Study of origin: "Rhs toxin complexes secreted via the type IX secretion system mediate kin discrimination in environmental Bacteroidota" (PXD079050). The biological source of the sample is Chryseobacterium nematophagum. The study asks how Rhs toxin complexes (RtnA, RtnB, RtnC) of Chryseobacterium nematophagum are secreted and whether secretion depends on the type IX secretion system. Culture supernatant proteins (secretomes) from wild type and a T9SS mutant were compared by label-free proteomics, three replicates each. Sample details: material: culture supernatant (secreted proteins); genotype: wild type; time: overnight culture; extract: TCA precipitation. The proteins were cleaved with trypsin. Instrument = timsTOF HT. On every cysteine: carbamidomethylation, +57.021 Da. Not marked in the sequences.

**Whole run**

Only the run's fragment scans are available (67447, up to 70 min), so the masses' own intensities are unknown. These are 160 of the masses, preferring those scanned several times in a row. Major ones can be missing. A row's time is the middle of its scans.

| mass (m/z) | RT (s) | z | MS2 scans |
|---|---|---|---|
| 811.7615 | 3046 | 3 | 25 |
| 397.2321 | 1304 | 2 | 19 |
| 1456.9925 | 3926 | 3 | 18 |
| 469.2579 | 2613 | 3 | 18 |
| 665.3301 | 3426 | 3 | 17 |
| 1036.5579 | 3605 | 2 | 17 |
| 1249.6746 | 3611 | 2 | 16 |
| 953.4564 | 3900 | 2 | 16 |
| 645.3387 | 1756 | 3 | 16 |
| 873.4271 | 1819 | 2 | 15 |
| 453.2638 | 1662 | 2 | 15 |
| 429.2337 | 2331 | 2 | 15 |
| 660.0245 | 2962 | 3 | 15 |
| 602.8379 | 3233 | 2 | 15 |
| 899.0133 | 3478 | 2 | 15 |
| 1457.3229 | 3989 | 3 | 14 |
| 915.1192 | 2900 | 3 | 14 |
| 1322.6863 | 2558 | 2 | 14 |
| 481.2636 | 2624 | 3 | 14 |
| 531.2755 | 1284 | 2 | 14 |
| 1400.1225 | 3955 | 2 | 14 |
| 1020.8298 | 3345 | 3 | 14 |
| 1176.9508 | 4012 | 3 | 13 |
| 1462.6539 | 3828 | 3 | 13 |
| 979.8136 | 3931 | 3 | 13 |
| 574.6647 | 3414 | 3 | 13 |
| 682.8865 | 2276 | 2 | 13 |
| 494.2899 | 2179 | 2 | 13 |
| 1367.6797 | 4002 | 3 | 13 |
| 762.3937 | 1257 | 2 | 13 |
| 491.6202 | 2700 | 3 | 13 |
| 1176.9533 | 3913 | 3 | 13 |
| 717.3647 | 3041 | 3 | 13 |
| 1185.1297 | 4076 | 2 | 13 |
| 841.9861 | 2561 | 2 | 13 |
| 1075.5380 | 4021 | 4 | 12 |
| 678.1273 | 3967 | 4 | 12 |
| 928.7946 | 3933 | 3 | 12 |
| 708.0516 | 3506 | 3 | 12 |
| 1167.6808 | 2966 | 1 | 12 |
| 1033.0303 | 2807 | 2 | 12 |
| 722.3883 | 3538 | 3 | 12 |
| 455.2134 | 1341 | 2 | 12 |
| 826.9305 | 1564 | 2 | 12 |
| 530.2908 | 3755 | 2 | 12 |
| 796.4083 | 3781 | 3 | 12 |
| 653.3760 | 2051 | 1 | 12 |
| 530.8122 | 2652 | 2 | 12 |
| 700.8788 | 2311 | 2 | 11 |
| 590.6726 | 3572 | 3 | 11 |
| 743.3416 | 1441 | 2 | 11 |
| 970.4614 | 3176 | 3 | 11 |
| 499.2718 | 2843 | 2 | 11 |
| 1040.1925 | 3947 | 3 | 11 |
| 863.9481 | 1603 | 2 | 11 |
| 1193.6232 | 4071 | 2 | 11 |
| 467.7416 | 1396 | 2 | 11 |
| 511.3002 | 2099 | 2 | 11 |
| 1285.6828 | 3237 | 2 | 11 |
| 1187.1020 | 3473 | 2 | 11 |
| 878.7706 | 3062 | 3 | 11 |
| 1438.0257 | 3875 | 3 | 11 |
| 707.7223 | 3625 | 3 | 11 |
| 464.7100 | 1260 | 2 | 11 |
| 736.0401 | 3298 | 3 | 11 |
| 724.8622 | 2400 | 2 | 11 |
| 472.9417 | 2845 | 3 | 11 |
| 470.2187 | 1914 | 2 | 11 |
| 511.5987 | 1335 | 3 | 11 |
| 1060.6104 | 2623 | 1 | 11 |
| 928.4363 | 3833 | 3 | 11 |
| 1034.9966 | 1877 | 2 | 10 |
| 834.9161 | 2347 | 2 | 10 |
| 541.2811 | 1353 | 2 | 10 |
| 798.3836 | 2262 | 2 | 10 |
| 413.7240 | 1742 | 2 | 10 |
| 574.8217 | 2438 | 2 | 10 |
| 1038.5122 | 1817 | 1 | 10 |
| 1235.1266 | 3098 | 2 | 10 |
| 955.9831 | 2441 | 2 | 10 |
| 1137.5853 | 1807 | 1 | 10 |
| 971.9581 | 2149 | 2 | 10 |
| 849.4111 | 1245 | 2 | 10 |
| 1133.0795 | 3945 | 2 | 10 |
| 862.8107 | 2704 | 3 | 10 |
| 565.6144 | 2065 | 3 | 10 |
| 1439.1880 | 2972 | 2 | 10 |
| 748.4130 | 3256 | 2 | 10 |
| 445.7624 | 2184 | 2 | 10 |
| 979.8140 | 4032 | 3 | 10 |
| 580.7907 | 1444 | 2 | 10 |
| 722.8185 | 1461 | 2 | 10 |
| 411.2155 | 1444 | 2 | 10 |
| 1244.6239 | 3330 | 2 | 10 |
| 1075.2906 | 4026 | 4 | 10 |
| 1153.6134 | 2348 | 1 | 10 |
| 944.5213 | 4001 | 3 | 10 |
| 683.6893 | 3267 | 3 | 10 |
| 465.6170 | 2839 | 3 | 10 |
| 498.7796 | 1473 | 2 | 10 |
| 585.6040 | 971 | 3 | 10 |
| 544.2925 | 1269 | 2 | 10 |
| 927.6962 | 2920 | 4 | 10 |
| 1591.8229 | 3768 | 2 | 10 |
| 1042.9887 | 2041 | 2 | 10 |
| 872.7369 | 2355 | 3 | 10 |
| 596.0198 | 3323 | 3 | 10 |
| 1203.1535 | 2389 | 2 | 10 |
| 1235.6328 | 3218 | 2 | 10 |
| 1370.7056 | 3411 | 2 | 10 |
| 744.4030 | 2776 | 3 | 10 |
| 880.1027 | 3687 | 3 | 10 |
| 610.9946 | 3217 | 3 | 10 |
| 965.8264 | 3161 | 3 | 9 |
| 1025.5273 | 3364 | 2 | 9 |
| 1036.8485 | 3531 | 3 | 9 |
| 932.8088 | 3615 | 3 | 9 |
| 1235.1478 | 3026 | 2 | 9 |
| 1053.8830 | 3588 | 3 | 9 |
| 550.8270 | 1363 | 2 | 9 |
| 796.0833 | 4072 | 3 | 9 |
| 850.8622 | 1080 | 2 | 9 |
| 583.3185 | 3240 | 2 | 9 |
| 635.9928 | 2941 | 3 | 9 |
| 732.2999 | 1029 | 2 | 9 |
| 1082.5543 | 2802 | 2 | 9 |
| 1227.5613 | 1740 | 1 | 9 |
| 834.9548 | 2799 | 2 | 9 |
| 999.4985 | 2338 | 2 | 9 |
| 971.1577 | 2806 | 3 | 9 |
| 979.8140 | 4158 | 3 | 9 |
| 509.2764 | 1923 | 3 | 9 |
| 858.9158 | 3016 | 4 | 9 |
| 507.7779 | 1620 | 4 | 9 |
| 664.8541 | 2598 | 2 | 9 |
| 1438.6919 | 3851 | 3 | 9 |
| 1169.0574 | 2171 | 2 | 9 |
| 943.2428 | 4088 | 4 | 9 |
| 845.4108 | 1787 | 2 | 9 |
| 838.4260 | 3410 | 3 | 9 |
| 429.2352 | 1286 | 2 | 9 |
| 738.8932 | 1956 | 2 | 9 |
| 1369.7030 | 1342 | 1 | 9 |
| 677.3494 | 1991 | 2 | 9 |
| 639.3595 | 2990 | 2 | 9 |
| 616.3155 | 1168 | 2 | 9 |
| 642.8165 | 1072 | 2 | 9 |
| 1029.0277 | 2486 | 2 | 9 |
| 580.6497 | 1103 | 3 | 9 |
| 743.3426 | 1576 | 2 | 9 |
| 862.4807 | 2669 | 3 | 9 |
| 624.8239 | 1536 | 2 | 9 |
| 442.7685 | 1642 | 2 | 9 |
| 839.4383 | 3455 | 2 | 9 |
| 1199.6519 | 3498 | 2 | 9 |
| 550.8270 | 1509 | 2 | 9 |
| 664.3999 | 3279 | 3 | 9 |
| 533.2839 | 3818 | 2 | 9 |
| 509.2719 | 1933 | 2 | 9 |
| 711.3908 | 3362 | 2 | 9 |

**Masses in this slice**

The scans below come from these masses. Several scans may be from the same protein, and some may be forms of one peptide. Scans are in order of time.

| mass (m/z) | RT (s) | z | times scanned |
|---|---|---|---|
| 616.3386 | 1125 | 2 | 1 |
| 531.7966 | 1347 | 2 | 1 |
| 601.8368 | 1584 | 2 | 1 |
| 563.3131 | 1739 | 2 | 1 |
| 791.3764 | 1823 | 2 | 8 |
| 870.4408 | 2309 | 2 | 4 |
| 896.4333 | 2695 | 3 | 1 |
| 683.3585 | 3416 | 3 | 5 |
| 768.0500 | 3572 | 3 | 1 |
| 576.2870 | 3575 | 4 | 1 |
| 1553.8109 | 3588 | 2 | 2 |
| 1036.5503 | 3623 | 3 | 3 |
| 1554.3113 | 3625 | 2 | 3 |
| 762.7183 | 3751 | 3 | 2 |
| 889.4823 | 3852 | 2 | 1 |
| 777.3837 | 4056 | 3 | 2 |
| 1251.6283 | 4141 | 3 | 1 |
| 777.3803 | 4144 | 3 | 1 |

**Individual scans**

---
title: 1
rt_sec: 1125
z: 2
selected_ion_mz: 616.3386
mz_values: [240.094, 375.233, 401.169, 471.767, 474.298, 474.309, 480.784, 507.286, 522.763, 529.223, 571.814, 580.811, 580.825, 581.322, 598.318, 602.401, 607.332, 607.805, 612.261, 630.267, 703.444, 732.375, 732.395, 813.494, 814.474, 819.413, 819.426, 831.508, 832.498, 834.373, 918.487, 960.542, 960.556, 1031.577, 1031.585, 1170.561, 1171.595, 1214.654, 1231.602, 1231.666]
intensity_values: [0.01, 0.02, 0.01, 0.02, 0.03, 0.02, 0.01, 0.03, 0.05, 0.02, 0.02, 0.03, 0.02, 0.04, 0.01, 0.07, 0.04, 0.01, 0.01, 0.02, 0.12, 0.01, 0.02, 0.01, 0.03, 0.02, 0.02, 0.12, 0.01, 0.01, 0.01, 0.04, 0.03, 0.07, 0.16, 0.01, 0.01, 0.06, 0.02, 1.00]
Likeliest peptide: AEAEQTKVTVR
How sure: 0.99
Protein: Ribosome-recycling factor (frr, A0A3M7TGY0)
Fragment matches: 375.23 y3 | 401.17 b4 | 471.77 y8-18^2+ | 474.30 y4 | 480.78 y8^2+ | 507.29 y9-18^2+ | 529.22 b5 | 571.81 y10-18^2+ | 580.81 y10^2+ | 602.40 y5 | 607.33 precursor-18^2+ | 612.26 b6-18 | 630.27 b6 | 703.44 y6 | 813.49 y7-18 | 814.47 y7-17 | 831.51 y7 | 960.54 y8 | 1031.59 y9 | 1231.67 precursor

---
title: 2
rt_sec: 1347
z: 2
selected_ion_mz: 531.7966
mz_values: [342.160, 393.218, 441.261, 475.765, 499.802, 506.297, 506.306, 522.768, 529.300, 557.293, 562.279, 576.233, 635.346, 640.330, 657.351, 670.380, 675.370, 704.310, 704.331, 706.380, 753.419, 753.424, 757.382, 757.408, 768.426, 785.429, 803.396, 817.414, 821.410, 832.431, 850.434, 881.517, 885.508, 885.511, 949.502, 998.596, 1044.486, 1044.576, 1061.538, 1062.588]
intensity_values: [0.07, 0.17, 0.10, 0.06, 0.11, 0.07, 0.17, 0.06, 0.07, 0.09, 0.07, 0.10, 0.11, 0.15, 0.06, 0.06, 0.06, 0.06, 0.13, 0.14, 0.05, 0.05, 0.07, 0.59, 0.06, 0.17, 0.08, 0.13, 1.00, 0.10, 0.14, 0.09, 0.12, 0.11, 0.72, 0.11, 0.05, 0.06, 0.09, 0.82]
Likeliest peptide: IKDAEIM(ox)KV
How sure: 0.99
Protein: Ribosome-recycling factor (frr, A0A3M7TGY0)
Fragment matches: 393.22 y3 | 499.80 precursor-64^2+ | 506.30 y4 | 529.30 a5 | 557.29 b5 | 635.35 y5 | 670.38 b6 | 706.38 y6 | 753.42 b7-64 | 757.41 y7-64 | 803.40 y7-18 | 817.41 b7 | 821.41 y7 | 881.52 b8-64 | 885.51 y8-64 | 949.50 y8 | 1062.59 precursor

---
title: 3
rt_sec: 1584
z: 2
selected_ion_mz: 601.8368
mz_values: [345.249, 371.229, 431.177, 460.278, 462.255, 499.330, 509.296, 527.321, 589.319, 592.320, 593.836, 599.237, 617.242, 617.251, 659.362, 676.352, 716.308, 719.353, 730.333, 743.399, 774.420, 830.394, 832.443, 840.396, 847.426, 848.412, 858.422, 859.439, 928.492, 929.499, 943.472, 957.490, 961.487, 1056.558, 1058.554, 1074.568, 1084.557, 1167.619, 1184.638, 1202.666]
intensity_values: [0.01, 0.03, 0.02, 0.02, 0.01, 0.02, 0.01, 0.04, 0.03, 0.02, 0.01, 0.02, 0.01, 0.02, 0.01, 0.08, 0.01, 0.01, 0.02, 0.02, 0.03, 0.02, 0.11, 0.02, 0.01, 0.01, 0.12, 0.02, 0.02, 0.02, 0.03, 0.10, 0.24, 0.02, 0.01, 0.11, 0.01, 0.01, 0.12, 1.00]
Likeliest peptide: KLEGVSEDVVK
How sure: 0.99
Protein: Ribosome-recycling factor (frr, A0A3M7TGY0)
Fragment matches: 345.25 y3 | 371.23 b3 | 431.18 int(VSED) | 460.28 y4 | 527.32 b5 | 589.32 y5 | 676.35 y6 | 743.40 b7 | 832.44 y8 | 858.42 b8 | 929.50 a9 | 943.47 y9-18 | 957.49 b9 | 961.49 y9 | 1056.56 b10 | 1074.57 y10 | 1202.67 precursor

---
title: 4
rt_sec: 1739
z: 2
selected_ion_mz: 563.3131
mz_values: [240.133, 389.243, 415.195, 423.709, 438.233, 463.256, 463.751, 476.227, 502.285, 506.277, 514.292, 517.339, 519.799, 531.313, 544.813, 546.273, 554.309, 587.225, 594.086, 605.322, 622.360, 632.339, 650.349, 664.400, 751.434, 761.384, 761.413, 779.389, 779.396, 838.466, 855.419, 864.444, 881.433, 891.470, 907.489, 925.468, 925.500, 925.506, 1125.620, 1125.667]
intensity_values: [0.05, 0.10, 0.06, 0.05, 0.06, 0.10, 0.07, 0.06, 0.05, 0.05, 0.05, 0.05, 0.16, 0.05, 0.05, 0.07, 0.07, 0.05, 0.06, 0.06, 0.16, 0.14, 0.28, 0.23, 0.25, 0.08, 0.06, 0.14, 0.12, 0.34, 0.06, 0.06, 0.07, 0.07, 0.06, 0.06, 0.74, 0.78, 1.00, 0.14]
Likeliest peptide: SLSSSFKIEK
How sure: 0.99
Protein: ABC transporter ATPase (D1632_01070, A0A3M7LET6)
Fragment matches: 389.24 y3 | 463.26 y8^2+ | 517.34 y4 | 519.80 y9^2+ | 554.31 precursor-18^2+ | 664.40 y5 | 751.43 y6 | 838.47 y7 | 907.49 y8-18 | 925.50 y8 | 1125.62 precursor

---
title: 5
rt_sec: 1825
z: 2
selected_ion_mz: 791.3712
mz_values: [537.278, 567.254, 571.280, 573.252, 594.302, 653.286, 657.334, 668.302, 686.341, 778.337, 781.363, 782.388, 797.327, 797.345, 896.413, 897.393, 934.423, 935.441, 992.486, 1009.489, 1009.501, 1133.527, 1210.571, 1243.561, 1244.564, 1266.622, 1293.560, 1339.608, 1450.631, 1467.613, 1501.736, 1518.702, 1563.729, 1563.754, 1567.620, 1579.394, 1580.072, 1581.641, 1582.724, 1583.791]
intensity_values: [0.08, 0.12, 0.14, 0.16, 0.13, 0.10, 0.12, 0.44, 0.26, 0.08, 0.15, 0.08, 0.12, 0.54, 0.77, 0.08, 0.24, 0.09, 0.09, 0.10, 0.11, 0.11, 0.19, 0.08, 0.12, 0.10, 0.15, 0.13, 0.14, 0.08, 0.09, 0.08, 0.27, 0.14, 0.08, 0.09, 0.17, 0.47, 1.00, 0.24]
Likeliest peptide: IEESNIVETNDYR
How sure: 0.99
Protein: ABC transporter ATPase (D1632_01070, A0A3M7LET6)
Fragment matches: 567.25 y4 | 573.25 b5 | 668.30 y5 | 686.34 b6 | 797.35 y6 | 896.41 y7 | 1009.49 y8 | 1210.57 y10 | 1244.56 b11 | 1339.61 y11 | 1450.63 y12-18

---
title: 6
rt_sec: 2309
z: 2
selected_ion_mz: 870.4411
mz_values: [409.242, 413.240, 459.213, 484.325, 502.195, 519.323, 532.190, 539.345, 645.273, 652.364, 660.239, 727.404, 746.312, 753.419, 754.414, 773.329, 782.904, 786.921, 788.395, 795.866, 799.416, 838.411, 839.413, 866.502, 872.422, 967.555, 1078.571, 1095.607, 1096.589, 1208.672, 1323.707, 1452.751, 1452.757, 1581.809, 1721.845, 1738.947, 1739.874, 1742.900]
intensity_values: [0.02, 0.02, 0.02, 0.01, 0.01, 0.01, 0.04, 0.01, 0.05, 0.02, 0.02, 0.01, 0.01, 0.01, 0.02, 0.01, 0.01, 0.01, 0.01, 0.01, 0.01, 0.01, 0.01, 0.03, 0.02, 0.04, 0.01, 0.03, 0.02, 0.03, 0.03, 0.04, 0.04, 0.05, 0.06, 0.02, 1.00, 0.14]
Likeliest peptide: GTEEDIQTLTDKYVK
How sure: 0.99
Protein: Ribosome-recycling factor (frr, A0A3M7TGY0)
Fragment matches: 409.24 y3 | 532.19 b5 | 645.27 b6 | 652.36 y5 | 753.42 y6 | 773.33 b7 | 782.90 y13-17^2+ | 788.40 b14-18^2+ | 866.50 y7 | 967.56 y8 | 1078.57 y9-17 | 1095.61 y9 | 1208.67 y10 | 1323.71 y11 | 1452.76 y12 | 1581.81 y13 | 1739.87 precursor

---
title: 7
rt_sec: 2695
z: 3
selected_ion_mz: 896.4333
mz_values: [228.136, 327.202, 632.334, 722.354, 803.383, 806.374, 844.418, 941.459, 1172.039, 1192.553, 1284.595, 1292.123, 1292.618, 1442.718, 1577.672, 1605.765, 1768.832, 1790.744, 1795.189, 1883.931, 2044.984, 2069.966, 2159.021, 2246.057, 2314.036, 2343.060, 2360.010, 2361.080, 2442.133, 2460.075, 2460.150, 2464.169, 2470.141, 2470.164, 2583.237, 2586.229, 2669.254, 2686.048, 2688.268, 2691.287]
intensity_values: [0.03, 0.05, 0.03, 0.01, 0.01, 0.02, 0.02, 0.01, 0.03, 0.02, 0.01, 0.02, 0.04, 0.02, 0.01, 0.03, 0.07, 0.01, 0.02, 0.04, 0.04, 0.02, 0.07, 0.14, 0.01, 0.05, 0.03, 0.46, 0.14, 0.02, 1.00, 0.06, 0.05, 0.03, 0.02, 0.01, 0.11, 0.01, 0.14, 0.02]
Likeliest peptide: NIVDSNYLYYHLNFSPDNKNEK
How sure: 0.99
Protein: Thioredoxin family protein (D1632_11995, A0A3M7L6J4)
Fragment matches: 228.14 b2 | 327.20 b3 | 632.33 y5 | 803.38 y13^2+ | 806.37 b7 | 844.42 y7 | 941.46 y15^2+ | 1172.04 y19-18^2+ | 1192.55 y10 | 1442.72 y12 | 1605.77 y13 | 1768.83 y14 | 2044.98 y16 | 2159.02 y17 | 2246.06 y18 | 2343.06 y19-18 | 2361.08 y19 | 2442.13 y20-18 | 2460.15 y20

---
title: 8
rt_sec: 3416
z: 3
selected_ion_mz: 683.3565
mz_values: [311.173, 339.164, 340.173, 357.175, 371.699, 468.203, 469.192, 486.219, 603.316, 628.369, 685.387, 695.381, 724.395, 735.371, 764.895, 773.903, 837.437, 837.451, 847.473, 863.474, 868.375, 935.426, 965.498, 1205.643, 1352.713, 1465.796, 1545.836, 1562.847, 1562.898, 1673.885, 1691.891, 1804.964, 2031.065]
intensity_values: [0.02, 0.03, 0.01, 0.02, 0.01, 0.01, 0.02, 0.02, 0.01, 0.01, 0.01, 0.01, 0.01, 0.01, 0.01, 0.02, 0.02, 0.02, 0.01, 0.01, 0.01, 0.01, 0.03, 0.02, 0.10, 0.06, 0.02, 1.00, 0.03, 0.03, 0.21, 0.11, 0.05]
Likeliest peptide: unidentified

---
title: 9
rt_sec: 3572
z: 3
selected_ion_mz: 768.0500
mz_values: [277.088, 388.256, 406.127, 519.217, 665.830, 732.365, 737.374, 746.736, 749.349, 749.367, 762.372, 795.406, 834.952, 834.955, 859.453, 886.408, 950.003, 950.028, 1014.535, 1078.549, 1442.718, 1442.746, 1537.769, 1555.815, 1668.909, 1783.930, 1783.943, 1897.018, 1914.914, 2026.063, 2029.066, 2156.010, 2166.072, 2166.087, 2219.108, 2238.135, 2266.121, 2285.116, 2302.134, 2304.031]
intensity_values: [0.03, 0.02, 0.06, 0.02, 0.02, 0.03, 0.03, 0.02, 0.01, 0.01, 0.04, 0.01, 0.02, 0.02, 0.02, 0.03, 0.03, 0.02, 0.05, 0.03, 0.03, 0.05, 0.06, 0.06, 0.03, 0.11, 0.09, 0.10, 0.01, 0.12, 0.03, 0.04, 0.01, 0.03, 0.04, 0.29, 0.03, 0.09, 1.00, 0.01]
Likeliest peptide: M(ox)EELDLILESVKHDMDAAVK
How sure: 0.99
Protein: Ribosome-recycling factor (frr, A0A3M7TGY0)
Fragment matches: 277.09 b2 | 388.26 y4 | 406.13 b3 | 519.22 b4 | 749.35 y7 | 762.37 precursor-17^3+ | 834.95 y15^2+ | 886.41 y8 | 1442.72 y13 | 1555.82 y14 | 1668.91 y15 | 1783.93 y16 | 1897.02 y17 | 1914.91 b16 | 2026.06 y18 | 2156.01 b19 | 2302.13 precursor

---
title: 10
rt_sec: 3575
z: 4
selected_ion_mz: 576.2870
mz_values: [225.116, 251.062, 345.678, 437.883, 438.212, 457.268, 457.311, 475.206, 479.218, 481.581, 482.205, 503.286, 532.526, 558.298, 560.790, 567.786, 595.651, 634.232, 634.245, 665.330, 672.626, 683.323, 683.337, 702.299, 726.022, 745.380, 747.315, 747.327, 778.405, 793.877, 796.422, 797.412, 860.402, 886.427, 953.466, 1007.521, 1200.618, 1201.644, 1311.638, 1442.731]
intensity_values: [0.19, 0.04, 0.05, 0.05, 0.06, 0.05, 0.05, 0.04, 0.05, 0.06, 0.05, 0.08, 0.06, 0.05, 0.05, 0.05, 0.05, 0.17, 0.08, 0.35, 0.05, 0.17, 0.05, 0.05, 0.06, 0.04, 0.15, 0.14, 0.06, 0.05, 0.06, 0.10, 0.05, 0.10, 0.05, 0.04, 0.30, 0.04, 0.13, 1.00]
Likeliest peptide: M(ox)EELDLILESVKHDMDAAVK
How sure: 0.90
Protein: Ribosome-recycling factor (frr, A0A3M7TGY0)
Fragment matches: 481.58 y13^3+ | 503.29 y5 | 634.25 b5 | 665.33 y12^2+ | 683.32 b6-64 | 747.33 b6 | 778.41 y14^2+ | 860.40 b7 | 1200.62 y11 | 1311.64 y12-18 | 1442.73 y13

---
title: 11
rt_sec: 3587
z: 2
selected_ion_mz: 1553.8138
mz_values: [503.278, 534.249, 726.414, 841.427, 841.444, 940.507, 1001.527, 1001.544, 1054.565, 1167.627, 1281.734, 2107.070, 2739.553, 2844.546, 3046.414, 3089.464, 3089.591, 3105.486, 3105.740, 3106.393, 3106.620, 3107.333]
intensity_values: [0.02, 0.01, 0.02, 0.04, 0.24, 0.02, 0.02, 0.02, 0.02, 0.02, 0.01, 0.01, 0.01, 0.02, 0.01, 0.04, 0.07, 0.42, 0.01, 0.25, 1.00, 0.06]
Likeliest peptide: AIINSNLGFAPSNNGENIILNVPPLTEER
How sure: 0.90
Protein: Ribosome-recycling factor (frr, A0A3M7TGY0)
Fragment matches: 534.25 y4 | 726.41 b7 | 841.44 y7 | 940.51 y8 | 1001.54 b10 | 1054.57 y9 | 1167.63 y10 | 3106.62 precursor

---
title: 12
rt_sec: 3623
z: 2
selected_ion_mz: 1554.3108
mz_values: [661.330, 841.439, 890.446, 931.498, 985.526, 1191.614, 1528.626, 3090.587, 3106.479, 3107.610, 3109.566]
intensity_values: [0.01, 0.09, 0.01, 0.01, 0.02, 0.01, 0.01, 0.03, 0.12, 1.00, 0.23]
Likeliest peptide: AIINSN(deam)LGFAPSNNGENIILNVPPLTEER
How sure: 0.20
Other possibilities: AIIN(deam)SNLGFAPSNNGENIILNVPPLTEER [0.15]; AIINSNLGFAPSNN(deam)GENIILNVPPLTEER [0.10]
Protein: Ribosome-recycling factor (frr, A0A3M7TGY0), if the peptide is right
Fragment matches (top candidate): 841.44 y7 | 931.50 b9 | 3107.61 precursor

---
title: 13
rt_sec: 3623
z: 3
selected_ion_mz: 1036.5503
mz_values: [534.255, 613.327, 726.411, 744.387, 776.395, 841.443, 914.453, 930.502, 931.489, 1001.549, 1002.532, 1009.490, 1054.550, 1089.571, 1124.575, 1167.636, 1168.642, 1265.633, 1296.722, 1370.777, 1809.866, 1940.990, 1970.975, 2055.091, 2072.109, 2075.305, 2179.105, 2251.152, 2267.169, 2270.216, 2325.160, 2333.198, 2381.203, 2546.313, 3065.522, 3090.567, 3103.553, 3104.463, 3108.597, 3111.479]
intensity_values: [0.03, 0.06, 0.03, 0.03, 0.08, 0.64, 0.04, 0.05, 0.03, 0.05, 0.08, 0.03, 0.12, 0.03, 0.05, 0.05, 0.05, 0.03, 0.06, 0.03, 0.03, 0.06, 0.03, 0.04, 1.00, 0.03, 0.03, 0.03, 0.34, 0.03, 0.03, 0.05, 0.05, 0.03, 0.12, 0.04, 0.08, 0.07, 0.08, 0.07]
Relative to scan 11, this peptide measures about 1.02 Da heavier. The peaks in common include scan 11's b7, b10, y4, y7, y9 and y10.
Likeliest peptide: AIINSNLGFAPSNN(deam)GENIILNVPPLTEER
How sure: 0.60
Other possibilities: AIINSNLGFAPSN(deam)NGENIILNVPPLTEER [0.10]; AIINSNLGFAPSNNGEN(deam)IILNVPPLTEER [0.10]
Protein: Ribosome-recycling factor (frr, A0A3M7TGY0)
Fragment matches (top candidate): 534.26 y4 | 613.33 b6 | 726.41 b7 | 744.39 y6 | 841.44 y7 | 930.50 b9 | 1001.55 b10 | 1054.55 y9 | 1089.57 y20^2+ | 1167.64 y10 | 1168.64 y10 isotope | 1809.87 b18-18 | 1940.99 b19 | 2267.17 b22 | 2325.16 y21

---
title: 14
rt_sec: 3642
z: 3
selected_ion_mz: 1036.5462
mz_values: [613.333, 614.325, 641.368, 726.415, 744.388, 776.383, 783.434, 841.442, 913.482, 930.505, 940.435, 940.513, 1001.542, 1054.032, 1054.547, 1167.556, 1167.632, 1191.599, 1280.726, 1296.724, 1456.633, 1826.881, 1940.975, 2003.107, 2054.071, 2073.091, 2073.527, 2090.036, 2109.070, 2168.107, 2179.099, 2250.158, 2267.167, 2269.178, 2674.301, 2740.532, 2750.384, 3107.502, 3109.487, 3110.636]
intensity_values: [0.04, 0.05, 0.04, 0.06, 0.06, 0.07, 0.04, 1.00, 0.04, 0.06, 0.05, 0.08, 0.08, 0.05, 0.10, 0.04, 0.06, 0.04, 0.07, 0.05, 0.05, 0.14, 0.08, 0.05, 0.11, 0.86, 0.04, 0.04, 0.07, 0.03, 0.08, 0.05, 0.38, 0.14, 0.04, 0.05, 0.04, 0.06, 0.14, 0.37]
Relative to scan 11, this peptide measures about 1.00 Da heavier. Recurring here: scan 11's b7, b10, y7, y8, y9 and y10.
Likeliest peptide: AIINSNLGFAPSNN(deam)GENIILNVPPLTEER
How sure: 0.60
Other possibilities: AIINSNLGFAPSNNGEN(deam)IILNVPPLTEER [0.15]; AIINSNLGFAPSN(deam)NGENIILNVPPLTEER [0.10]
Protein: Ribosome-recycling factor (frr, A0A3M7TGY0)
Fragment matches (top candidate): 613.33 b6 | 726.42 b7 | 744.39 y6 | 783.43 b8 | 841.44 y7 | 913.48 b9-17 | 930.51 b9 | 940.51 y8 | 1001.54 b10 | 1054.03 y19^2+ | 1054.55 y9 | 1167.63 y10 | 1191.60 y22^2+ | 1280.73 y11 | 1940.98 b19 | 2054.07 b20 | 2090.04 y19-17 | 2168.11 b21 | 2250.16 b22-17 | 2267.17 b22

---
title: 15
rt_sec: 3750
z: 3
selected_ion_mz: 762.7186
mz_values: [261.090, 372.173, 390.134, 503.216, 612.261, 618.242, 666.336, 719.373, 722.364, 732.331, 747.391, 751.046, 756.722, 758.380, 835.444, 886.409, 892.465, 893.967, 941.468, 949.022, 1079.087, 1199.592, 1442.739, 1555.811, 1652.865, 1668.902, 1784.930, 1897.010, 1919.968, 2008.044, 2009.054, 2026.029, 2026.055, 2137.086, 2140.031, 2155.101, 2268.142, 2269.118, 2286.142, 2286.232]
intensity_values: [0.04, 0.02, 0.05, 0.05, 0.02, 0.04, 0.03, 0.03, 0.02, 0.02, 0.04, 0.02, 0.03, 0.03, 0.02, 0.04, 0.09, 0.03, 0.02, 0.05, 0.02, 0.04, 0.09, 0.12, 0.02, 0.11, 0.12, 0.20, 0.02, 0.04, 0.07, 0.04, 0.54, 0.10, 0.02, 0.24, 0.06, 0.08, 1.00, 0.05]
Compared with scan 9, this peptide measures about 15.99 Da lighter. Shared peaks include scan 9's y8, y13, y14, y15, y17 and y18. Moved by the same mass: scan 9's b2 to 261.09, b3 to 390.13, b4 to 503.22, b19 to 2140.03.
Likeliest peptide: MEELDLILESVKHDMDAAVK
How sure: 0.90
Protein: Ribosome-recycling factor (frr, A0A3M7TGY0)
Fragment matches: 261.09 b2 | 390.13 b3 | 503.22 b4 | 618.24 b5 | 732.33 y7-17 | 886.41 y8 | 892.47 y16^2+ | 1442.74 y13 | 1555.81 y14 | 1668.90 y15 | 1897.01 y17 | 2008.04 y18-18 | 2009.05 y18-18 isotope | 2026.06 y18 | 2137.09 y19-18 | 2140.03 b19 | 2155.10 y19 | 2286.14 precursor

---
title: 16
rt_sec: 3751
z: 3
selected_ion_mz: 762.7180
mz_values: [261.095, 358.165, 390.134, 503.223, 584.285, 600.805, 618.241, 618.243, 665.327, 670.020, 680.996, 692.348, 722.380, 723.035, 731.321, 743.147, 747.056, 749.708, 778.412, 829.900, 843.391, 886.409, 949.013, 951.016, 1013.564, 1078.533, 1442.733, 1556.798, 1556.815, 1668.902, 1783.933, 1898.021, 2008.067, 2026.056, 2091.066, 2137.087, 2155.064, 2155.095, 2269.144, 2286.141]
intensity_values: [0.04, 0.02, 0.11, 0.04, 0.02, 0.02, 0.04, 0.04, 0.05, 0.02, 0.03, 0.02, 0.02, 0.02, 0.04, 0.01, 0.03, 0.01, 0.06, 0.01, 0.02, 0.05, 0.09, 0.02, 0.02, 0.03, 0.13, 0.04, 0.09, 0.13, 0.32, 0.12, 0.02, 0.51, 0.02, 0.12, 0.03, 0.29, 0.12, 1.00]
Same precursor as scan 15 and at about the same time. The peaks in common include that scan's b3, b4, b5, y8, y13, y15, y18 and y19.
Likeliest peptide: MEELDLILESVKHDMDAAVK
How sure: 0.99
Protein: Ribosome-recycling factor (frr, A0A3M7TGY0)
Fragment matches: 261.10 b2 | 358.17 int(ELD) | 390.13 b3 | 503.22 b4 | 600.81 y11^2+ | 618.24 b5 | 665.33 y12^2+ | 731.32 b6 | 778.41 y14^2+ | 886.41 y8 | 949.01 y17^2+ | 1442.73 y13 | 1668.90 y15 | 1783.93 y16 | 2008.07 y18-18 | 2026.06 y18 | 2137.09 y19-18 | 2155.10 y19 | 2286.14 precursor

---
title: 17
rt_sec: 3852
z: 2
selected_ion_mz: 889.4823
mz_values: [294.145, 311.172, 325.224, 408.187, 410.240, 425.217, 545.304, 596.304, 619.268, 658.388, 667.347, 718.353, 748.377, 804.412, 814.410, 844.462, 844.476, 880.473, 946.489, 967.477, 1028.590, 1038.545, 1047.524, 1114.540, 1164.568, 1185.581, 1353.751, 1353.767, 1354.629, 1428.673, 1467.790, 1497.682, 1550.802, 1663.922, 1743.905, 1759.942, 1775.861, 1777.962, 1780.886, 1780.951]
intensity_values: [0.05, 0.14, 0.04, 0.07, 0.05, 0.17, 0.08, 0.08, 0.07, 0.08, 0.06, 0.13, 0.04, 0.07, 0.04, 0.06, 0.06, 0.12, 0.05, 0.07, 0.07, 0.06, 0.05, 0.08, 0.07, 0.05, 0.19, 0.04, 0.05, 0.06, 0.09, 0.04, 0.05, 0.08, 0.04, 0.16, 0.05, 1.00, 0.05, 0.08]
Likeliest peptide: NPVNPDLALWIGALER
How sure: 0.90
Protein: chorismate mutase (D1631_09965, A0A3M7TJS4)
Fragment matches: 294.15 b3-17 | 311.17 b3 | 408.19 b4-17 | 425.22 b4 | 545.30 y5 | 658.39 y6 | 844.46 y7 | 880.47 precursor-18^2+ | 1028.59 y9 | 1353.75 y12 | 1467.79 y13 | 1663.92 y15 | 1777.96 precursor

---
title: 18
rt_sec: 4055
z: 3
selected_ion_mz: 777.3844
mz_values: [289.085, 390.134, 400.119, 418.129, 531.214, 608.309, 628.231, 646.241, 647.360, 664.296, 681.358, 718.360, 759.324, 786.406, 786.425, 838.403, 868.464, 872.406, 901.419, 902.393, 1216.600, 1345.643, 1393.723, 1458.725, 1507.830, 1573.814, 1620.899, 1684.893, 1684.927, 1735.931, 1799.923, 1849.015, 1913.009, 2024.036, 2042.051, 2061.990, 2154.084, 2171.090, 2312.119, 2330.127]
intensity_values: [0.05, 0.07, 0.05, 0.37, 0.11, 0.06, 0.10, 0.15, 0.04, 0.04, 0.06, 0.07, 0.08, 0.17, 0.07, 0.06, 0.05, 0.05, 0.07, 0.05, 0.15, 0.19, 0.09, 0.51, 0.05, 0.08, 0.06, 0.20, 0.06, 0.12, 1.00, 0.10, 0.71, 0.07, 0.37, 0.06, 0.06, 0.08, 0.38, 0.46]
Likeliest peptide: (fo)-MEELDLILESVKHDM(ox)DAAVK
How sure: 0.80
Protein: Ribosome-recycling factor (frr, A0A3M7TGY0), if the peptide is right
Fragment matches: 289.09 b2 | 390.13 a3 | 400.12 b3-18 | 418.13 b3 | 531.21 b4 | 628.23 b5-18 | 646.24 b5 | 681.36 y18^3+ | 759.32 b6 | 786.41 y14^2+ | 838.40 y8-64 | 872.41 b7 | 1216.60 y11 | 1345.64 y12 | 1458.73 y13 | 1620.90 y15-64 | 1684.89 y15 | 1735.93 y16-64 | 1799.92 y16 | 1849.02 y17-64 | 1913.01 y17 | 2024.04 y18-18 | 2042.05 y18 | 2154.08 y19-17 | 2171.09 y19 | 2330.13 precursor

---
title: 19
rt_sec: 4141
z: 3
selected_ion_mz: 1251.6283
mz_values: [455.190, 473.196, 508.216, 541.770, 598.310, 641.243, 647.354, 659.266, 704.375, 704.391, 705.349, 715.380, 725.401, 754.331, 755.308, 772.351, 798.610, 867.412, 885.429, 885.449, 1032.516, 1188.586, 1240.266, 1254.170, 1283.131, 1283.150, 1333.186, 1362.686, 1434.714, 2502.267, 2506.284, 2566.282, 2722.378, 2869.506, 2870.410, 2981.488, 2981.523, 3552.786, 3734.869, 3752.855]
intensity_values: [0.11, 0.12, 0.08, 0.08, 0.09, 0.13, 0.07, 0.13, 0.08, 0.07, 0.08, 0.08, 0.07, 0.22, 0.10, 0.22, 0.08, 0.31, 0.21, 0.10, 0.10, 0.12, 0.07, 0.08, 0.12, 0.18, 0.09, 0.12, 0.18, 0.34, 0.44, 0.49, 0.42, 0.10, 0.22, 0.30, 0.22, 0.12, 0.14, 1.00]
Likeliest peptide: EAGNTADIIFGVGADEELGDSVSVLVIATGFSNDNKK
How sure: 0.90
Protein: Cell division protein FtsZ (ftsZ, A0A3M7TC26)
Fragment matches: 455.19 b5-18 | 473.20 b5 | 641.24 b7-18 | 647.35 y12^2+ | 659.27 b7 | 705.35 y6 | 754.33 b8-18 | 755.31 b8-17 | 772.35 b8 | 867.41 b9-18 | 885.43 b9 | 1032.52 b10 | 1188.59 b12 | 1283.13 y25^2+ | 1434.71 y28^2+ | 2981.52 y29 | 3552.79 y35 | 3752.86 precursor

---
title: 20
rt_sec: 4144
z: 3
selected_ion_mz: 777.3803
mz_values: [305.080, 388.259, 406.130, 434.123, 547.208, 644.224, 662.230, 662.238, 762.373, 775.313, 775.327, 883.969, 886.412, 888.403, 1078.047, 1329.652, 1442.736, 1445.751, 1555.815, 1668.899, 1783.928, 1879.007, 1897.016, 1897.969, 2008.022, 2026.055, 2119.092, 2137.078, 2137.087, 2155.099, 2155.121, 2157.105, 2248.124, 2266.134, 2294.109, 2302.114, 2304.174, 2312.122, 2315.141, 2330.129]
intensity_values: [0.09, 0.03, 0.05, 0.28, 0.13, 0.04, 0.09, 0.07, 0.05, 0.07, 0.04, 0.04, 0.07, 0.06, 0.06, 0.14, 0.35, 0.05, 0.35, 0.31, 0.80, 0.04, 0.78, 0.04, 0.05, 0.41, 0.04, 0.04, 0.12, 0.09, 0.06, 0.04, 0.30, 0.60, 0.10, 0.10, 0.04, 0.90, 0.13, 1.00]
Relative to scan 9, the neutral mass is about 27.99 Da heavier. The peaks in common include that scan's y4, y8, y13, y14, y15, y16, y17 and y18. Shifted by that mass: scan 9's b2 to 305.08, b3 to 434.12, b4 to 547.21.
Likeliest peptide: (fo)-M(ox)EELDLILESVKHDMDAAVK
How sure: 0.90
Protein: Ribosome-recycling factor (frr, A0A3M7TGY0)
Fragment matches: 305.08 b2 | 388.26 y4 | 406.13 a3 | 434.12 b3 | 547.21 b4 | 644.22 b5-18 | 662.24 b5 | 775.31 b6 | 886.41 y8 | 888.40 b7 | 1078.05 y19^2+ | 1329.65 y12 | 1442.74 y13 | 1555.82 y14 | 1668.90 y15 | 1783.93 y16 | 1879.01 y17-18 | 1897.02 y17 | 2008.02 y18-18 | 2026.06 y18 | 2137.09 y19-18 | 2155.10 y19 | 2330.13 precursor

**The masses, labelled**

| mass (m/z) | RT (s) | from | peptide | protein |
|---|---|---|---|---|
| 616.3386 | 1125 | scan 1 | AEAEQTKVTVR | frr |
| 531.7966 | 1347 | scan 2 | IKDAEIM(ox)KV | frr |
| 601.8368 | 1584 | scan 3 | KLEGVSEDVVK | frr |
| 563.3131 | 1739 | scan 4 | SLSSSFKIEK | ABC transporter ATPase (A0A3M7LET6) |
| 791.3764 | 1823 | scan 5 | IEESNIVETNDYR | ABC transporter ATPase (A0A3M7LET6) |
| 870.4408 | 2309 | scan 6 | GTEEDIQTLTDKYVK | frr |
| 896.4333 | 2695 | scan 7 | NIVDSNYLYYHLNFSPDNKNEK | Thioredoxin family protein (A0A3M7L6J4) |
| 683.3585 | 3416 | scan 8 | not assigned | - |
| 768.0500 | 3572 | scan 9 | M(ox)EELDLILESVKHDMDAAVK | frr |
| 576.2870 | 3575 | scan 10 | M(ox)EELDLILESVKHDMDAAVK | frr |
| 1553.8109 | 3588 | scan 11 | AIINSNLGFAPSNNGENIILNVPPLTEER | frr |
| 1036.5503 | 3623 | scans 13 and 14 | AIINSNLGFAPSNN(deam)GENIILNVPPLTEER (site uncertain) | frr |
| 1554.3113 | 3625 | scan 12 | AIINSN(deam)LGFAPSNNGENIILNVPPLTEER (only a guess) | frr, if the peptide is right |
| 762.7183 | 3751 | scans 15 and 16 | MEELDLILESVKHDMDAAVK | frr |
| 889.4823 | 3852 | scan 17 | NPVNPDLALWIGALER | chorismate mutase (A0A3M7TJS4) |
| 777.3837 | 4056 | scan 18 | (fo)-MEELDLILESVKHDM(ox)DAAVK (uncertain) | frr, if the peptide is right |
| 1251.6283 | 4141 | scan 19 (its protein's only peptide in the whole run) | EAGNTADIIFGVGADEELGDSVSVLVIATGFSNDNKK | ftsZ (rests on one peptide) |
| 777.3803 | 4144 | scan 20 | (fo)-M(ox)EELDLILESVKHDMDAAVK | frr |

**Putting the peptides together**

- Scans 1, 2, 3, 6, 9, 10, 11, 13, 14, 15, 16 and 20: 6 peptides of Ribosome-recycling factor (frr, A0A3M7TGY0). These scans cover residues 1-20, 83-111, 121-131, 143-168 and 176-184 of its 184 residues. Scans 12 and 18 may belong here too.
- Scans 4 and 5: 2 peptides of ABC transporter ATPase (D1632_01070, A0A3M7LET6). These scans cover residues 3-15 and 50-59 of its 162 residues.